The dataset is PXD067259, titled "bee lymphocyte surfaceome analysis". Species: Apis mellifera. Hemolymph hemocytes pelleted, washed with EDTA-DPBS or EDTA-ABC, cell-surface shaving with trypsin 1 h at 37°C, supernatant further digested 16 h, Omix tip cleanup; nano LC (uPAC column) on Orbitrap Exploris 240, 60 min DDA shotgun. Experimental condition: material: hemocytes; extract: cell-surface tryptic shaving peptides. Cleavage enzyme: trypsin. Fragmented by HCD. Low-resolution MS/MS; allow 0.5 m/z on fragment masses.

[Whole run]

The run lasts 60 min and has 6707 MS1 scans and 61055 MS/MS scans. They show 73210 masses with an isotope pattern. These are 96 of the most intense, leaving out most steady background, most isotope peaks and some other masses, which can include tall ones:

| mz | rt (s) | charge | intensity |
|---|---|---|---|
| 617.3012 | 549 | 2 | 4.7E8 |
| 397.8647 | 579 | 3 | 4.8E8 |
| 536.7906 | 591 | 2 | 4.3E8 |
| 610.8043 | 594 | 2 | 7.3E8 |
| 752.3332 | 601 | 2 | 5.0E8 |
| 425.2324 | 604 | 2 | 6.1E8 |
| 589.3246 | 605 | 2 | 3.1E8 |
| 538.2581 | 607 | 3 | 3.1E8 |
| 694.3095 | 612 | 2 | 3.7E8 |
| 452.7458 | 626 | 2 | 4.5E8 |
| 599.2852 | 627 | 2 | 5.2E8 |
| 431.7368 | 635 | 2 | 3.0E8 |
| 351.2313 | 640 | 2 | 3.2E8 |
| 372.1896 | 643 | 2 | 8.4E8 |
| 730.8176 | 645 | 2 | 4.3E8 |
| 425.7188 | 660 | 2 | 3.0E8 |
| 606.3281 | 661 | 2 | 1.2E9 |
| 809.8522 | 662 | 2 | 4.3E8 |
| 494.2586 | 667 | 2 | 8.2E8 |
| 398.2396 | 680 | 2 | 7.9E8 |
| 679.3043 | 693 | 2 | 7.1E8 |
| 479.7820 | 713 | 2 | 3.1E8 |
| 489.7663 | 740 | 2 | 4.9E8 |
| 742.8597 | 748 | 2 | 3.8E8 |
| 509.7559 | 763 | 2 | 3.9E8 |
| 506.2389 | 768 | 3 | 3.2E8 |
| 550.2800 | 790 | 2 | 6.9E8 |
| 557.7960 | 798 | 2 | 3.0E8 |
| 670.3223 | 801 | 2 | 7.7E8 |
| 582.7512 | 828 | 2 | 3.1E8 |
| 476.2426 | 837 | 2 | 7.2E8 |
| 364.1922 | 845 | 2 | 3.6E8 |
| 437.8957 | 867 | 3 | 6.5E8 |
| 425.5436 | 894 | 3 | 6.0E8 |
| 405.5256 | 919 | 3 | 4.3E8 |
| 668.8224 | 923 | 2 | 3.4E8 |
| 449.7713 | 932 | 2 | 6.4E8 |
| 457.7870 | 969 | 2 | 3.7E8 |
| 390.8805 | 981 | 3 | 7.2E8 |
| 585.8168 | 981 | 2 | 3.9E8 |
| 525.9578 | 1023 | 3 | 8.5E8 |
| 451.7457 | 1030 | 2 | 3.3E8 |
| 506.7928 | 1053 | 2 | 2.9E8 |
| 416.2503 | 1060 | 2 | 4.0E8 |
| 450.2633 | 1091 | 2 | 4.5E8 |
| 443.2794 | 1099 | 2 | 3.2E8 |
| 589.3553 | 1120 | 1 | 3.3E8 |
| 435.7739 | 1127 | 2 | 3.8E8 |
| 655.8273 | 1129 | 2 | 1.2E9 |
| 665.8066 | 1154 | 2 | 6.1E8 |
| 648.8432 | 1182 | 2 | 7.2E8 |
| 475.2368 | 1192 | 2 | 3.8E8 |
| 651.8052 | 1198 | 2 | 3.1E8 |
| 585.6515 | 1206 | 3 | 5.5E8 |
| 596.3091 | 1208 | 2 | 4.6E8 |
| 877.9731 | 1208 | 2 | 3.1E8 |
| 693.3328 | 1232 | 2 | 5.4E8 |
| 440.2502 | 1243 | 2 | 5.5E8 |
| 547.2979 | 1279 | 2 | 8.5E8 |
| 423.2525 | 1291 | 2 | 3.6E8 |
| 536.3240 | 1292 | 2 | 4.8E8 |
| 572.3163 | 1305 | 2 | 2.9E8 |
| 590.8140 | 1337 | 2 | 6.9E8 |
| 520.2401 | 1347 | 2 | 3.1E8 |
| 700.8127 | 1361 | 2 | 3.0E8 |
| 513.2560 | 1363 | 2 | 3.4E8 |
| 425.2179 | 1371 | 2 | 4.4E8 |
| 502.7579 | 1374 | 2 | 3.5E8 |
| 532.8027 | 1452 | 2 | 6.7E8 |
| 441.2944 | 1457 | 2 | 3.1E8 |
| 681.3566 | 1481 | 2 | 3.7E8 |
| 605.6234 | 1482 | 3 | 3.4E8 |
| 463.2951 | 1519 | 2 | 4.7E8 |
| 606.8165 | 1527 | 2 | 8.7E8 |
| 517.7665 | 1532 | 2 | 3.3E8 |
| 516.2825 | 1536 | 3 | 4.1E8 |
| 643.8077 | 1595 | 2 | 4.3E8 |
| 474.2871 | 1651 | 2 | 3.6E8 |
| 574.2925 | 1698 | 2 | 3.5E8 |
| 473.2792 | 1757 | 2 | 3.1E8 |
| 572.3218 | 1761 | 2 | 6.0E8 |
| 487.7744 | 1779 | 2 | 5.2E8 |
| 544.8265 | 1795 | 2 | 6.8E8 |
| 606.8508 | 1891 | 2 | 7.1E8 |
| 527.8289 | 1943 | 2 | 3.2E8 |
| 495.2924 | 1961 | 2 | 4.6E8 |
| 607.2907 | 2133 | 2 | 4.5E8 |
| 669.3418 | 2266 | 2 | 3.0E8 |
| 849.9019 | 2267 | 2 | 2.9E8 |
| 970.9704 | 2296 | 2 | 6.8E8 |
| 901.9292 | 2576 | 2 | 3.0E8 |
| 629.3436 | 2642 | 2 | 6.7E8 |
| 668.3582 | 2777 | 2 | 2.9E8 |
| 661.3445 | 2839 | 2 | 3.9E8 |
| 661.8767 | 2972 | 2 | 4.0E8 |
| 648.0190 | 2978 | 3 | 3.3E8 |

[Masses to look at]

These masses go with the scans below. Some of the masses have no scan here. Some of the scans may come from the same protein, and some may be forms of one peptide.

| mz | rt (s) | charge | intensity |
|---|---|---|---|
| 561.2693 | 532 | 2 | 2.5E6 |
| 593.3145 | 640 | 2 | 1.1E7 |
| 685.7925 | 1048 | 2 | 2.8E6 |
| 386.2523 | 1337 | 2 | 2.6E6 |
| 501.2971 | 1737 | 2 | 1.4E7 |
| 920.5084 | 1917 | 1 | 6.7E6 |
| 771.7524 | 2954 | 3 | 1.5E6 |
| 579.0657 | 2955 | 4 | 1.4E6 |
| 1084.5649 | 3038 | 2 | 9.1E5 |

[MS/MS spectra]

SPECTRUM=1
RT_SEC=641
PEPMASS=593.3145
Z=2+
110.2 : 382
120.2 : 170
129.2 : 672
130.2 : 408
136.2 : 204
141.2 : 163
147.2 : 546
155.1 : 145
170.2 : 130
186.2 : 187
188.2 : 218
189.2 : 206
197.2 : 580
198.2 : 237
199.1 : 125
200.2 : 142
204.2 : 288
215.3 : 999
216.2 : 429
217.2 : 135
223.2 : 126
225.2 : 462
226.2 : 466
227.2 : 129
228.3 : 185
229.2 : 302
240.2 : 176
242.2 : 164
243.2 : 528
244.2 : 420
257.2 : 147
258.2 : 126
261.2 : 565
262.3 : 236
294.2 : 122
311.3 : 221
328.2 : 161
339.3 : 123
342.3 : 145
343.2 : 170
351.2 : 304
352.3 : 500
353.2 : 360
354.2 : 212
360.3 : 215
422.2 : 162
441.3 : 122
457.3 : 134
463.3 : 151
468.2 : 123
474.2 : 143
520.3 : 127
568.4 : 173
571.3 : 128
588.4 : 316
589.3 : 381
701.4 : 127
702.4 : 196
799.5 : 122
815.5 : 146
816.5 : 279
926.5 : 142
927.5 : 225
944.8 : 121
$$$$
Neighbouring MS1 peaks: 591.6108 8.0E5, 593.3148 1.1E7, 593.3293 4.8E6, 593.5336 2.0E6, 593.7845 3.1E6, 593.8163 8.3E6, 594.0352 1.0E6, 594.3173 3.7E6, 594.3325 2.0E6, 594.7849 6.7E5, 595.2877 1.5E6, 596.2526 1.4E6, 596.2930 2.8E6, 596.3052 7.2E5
Ion assignments: a2 215.3 | y1-H2O 129.2 | y2 261.2 | y1 147.2 | b2 243.2 | b2-H2O 225.2 | y5 588.4 | y6^2+ 351.2 | y3 360.3 | a3 or y3-NH3 343.2 | y7 815.5 | y3-H2O 342.3 | y4 474.2 | y8-NH3 926.5 | a4 or y4-NH3 457.3 | y5-NH3 571.3 | y6 701.4 | b4-NH3 468.2
Proposed peptides:
1) ELQNINNVNK [99%]

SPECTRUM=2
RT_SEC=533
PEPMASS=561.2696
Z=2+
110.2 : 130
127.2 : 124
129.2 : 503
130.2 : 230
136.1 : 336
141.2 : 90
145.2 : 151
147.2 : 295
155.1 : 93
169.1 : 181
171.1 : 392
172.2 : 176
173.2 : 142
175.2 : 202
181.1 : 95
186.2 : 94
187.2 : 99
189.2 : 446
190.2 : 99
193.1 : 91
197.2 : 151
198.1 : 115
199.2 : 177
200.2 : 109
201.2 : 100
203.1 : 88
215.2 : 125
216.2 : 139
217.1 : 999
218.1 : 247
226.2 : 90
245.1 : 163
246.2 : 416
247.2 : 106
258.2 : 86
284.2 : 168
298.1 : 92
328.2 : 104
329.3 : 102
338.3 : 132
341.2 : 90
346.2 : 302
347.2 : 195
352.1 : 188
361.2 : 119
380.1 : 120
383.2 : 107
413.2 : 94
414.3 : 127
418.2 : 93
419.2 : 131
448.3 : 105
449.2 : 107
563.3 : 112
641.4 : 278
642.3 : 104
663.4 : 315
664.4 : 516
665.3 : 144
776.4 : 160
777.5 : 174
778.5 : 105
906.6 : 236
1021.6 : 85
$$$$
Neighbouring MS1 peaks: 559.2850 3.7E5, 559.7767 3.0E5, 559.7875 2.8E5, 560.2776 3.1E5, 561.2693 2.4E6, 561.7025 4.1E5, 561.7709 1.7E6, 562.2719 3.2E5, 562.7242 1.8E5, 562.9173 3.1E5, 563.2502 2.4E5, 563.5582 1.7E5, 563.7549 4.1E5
Ion assignments: b2 217.1 | y1-H2O 129.2 | a2 189.2 | y2 246.2 | y6 663.4 | b3 346.2 | y1 147.2 | b2-H2O 199.2 | y7 776.4 | y3 361.2 | y4 448.3 | b3-H2O 328.2
Proposed peptides:
1) TDEITNSDVK [99%]

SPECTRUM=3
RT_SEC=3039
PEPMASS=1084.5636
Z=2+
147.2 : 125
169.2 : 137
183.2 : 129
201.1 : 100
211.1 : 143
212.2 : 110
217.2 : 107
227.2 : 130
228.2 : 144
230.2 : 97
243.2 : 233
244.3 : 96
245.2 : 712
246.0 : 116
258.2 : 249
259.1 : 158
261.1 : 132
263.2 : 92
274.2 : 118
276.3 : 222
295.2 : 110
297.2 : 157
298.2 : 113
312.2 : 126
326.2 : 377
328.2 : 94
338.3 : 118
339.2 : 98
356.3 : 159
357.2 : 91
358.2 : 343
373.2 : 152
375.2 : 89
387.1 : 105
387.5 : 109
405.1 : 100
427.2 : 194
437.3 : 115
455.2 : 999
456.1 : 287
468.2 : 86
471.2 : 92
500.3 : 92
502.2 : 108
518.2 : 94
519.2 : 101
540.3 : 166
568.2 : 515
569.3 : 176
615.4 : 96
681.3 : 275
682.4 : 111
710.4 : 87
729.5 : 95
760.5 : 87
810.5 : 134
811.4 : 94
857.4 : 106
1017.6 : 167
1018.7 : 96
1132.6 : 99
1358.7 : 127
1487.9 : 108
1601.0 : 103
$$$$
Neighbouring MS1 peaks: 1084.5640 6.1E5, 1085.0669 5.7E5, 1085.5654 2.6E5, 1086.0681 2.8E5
Ion assignments: b4 455.2 | b5 568.2 | b3 326.2 | b4 isotope 456.1 | b6 681.3 | y2-H2O 258.2 | y2 276.3 | a4 427.2 | b5 isotope 569.3 | y8 1017.6 | a5 540.3 | b2 211.1 | b7 810.5 | a2 183.2 | y11 1358.7 | y1 147.2 | b4-H2O 437.3 | b6 isotope 682.4 | y12 1487.9 | y13 1601.0 | y3 405.1 | y9 1132.6 | y8 isotope 1018.7 | y6 760.5
Proposed peptides:
1) (pyro)-QVDELLELIDKEEILEEK [99%]

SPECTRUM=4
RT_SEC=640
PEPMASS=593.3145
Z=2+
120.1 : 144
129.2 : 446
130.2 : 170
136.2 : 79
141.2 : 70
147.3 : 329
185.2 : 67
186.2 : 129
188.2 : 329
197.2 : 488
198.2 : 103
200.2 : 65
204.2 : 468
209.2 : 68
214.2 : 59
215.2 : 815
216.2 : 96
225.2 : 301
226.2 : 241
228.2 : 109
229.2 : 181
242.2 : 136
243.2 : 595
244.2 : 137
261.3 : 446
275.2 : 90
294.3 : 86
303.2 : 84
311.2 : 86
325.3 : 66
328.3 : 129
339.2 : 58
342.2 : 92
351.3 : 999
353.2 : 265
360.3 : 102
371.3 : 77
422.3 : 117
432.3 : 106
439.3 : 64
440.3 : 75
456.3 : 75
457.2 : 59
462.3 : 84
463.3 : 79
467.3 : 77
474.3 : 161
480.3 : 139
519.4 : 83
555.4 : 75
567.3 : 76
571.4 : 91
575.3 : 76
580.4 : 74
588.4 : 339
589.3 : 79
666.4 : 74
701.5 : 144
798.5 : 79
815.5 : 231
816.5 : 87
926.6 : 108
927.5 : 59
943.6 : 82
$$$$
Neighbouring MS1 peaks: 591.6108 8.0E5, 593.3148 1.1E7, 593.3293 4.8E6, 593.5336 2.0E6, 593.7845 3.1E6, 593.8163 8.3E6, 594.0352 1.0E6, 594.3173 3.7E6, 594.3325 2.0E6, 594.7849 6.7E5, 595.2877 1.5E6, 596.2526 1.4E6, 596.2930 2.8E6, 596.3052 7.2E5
Same precursor as scan 1 and at about the same time. The peaks in common include that scan's y1, y2, y3, y4, y5, y6, y6^2+ and y7.
Ion assignments: y6^2+ 351.3 | a2 215.2 | b2 243.2 | y1-H2O 129.2 | y2 261.3 | y5 588.4 | y1 147.3 | b2-H2O 225.2 | b3-H2O 353.2 | y7 815.5 | y4 474.3 | y6 701.5 | y8-NH3 926.6 | y3 360.3 | y5-NH3 571.4 | y7 isotope 816.5 | y8 943.6 | y5 isotope 589.3 | b4-H2O 467.3 | b3 371.3 | y4-H2O 456.3 | b5-H2O 580.4 | y8-NH3 isotope 927.5
Proposed peptides:
1) ELQNINNVNK [99%]

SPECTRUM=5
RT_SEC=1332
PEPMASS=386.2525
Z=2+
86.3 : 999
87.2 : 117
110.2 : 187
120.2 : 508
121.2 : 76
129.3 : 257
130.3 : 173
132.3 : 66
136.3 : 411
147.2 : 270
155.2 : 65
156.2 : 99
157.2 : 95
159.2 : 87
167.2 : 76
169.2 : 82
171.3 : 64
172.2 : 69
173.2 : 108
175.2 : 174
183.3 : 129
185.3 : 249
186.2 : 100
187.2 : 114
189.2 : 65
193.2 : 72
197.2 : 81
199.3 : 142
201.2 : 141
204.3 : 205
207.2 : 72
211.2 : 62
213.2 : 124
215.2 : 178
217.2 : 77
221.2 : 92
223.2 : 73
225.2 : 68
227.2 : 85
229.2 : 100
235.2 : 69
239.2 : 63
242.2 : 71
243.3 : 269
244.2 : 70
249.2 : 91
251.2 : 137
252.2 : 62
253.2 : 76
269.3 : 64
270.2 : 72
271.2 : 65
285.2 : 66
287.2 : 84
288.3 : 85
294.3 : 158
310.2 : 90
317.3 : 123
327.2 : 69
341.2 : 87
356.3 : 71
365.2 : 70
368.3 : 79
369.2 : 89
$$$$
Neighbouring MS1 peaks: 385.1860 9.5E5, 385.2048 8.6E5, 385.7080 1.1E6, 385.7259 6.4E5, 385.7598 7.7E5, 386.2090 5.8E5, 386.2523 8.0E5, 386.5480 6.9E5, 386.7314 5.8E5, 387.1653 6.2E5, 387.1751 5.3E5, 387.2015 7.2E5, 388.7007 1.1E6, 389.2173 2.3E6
Ion assignments: imm. L/I 86.3 | y1 147.2 | a2 185.3 | y2 204.3 | b2 213.2 | y3 317.3
Proposed peptides:
1) VLELIGK [95%]

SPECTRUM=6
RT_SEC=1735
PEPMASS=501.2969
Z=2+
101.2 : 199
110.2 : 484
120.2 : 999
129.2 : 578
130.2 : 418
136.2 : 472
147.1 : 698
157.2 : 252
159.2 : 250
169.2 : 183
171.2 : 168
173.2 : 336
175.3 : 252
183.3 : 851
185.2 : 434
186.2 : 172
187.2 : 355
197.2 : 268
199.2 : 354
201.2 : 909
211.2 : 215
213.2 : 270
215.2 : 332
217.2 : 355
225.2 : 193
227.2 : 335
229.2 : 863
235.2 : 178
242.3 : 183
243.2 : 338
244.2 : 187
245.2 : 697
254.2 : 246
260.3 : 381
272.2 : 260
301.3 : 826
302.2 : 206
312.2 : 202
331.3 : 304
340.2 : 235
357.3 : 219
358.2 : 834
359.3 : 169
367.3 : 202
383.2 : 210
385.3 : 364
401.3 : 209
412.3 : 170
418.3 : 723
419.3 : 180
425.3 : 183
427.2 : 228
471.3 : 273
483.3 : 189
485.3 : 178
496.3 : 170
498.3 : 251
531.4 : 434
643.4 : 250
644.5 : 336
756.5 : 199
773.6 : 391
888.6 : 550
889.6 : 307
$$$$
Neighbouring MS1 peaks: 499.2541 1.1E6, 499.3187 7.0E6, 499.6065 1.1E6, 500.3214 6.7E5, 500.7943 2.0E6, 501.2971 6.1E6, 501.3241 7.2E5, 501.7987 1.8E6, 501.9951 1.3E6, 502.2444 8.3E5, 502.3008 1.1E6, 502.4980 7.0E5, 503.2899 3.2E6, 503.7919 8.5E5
Ion assignments: a2 201.2 | b2 229.2 | b3 358.2 | y4 418.3 | y1 147.1 | y1-H2O 129.2 | y8 888.6 | y5 531.4 | y7 773.6 | y2 260.3 | y6 644.5 | y8 isotope 889.6 | y3 331.3 | b4 471.3 | a6 643.4 | b3-H2O 340.2 | b2-H2O 211.2 | y4-NH3 401.3 | y7-NH3 756.5 | y2-H2O 242.3 | y4 isotope 419.3 | b3 isotope 359.3
Proposed peptides:
1) IDELISAIK [99%]

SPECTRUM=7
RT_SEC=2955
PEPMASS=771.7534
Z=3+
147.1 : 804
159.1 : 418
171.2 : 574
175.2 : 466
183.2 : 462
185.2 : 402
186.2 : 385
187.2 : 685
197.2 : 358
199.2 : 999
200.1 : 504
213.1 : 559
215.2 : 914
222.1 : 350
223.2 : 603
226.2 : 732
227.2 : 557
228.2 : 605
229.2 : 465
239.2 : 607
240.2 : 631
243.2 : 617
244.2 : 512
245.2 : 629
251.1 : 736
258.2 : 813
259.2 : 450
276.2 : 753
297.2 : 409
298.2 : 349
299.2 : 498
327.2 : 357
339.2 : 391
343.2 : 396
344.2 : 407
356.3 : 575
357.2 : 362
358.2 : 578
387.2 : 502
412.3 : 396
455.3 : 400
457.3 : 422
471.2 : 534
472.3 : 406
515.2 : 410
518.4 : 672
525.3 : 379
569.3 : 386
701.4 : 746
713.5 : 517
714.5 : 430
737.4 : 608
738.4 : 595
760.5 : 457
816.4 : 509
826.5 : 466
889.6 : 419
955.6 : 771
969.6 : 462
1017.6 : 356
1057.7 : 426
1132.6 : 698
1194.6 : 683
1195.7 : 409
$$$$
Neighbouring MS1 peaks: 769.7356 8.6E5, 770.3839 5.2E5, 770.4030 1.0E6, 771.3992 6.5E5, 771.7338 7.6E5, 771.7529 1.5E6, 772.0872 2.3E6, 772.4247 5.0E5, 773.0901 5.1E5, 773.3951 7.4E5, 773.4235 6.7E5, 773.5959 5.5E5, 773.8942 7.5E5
Relative to scan 3, this peptide measures about 145.13 Da heavier. Recurring here: scan 3's y1, y2, y6, y8 and y9. Shifted by that mass: scan 3's b2 to 356.3 (b3 here), b5 to 713.5 (b6 here), b6 to 826.5 (b7 here).
Ion assignments: y1 147.1 | y2 276.2 | y9 1132.6 | y4 518.4 | b3 356.3 | b6 713.5 | b7 826.5 | y6 760.5 | y7 889.6 | y8 1017.6
Proposed peptides:
1) KQVDELLELIDKEEILEEK [99%]

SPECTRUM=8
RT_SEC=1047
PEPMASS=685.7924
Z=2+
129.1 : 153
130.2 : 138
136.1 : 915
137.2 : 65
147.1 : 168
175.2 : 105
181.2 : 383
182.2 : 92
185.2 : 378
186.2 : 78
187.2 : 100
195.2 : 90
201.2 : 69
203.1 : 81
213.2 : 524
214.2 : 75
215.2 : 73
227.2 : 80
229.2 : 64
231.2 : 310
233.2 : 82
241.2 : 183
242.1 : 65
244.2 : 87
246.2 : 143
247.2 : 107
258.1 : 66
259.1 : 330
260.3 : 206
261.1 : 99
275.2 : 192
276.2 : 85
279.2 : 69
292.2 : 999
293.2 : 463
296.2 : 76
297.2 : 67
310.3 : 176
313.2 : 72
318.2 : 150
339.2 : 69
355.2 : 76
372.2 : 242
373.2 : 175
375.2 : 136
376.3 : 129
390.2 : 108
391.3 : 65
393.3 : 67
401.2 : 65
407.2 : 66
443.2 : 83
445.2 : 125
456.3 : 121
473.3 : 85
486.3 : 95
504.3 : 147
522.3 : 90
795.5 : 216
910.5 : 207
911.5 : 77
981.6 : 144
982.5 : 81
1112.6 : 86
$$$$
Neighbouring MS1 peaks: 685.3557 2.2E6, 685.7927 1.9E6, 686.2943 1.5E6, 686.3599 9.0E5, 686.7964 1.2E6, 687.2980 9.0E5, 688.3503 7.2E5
Ion assignments: imm. Y 136.1 | b2 259.1 | a2 231.2 | b3-H2O 372.2 | y6 795.5 | y7 910.5 | y2 260.3 | b2-H2O 241.2 | y1 147.1 | y1-H2O 129.1 | y4 504.3 | y8 981.6 | y3 375.2 | b3 390.2 | y4-H2O 486.3 | y9 1112.6 | b4-H2O 443.2 | y8 isotope 982.5 | y7 isotope 911.5
Proposed peptides:
1) EEMADYQEDLK [99%]

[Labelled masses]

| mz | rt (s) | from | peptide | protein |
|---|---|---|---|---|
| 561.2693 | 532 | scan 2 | TDEITNSDVK | Mitochondrial proton/calcium exchanger protein (A0A7M7TFS3) |
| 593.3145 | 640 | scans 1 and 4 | ELQNINNVNK | Mitochondrial proton/calcium exchanger protein (A0A7M7TFS3) |
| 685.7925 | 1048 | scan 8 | EEMADYQEDLK | Mitochondrial proton/calcium exchanger protein (A0A7M7TFS3) |
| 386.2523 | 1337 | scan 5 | VLELIGK | Mitochondrial proton/calcium exchanger protein (A0A7M7TFS3) |
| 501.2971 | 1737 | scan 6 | IDELISAIK | Mitochondrial proton/calcium exchanger protein (A0A7M7TFS3) |
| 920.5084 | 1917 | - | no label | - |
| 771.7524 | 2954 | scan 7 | KQVDELLELIDKEEILEEK | Mitochondrial proton/calcium exchanger protein (A0A7M7TFS3) |
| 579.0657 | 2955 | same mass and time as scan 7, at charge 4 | KQVDELLELIDKEEILEEK | Mitochondrial proton/calcium exchanger protein (A0A7M7TFS3) |
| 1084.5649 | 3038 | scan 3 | (pyro)-QVDELLELIDKEEILEEK | Mitochondrial proton/calcium exchanger protein (A0A7M7TFS3) |

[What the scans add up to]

- Scans 1, 2, 3, 4, 5, 6, 7 and 8: 7 peptides of Mitochondrial proton/calcium exchanger protein (551843, A0A7M7TFS3). These scans cover residues 468-477, 504-514, 567-576, 591-599, 636-642 and 650-668 of its 773 residues.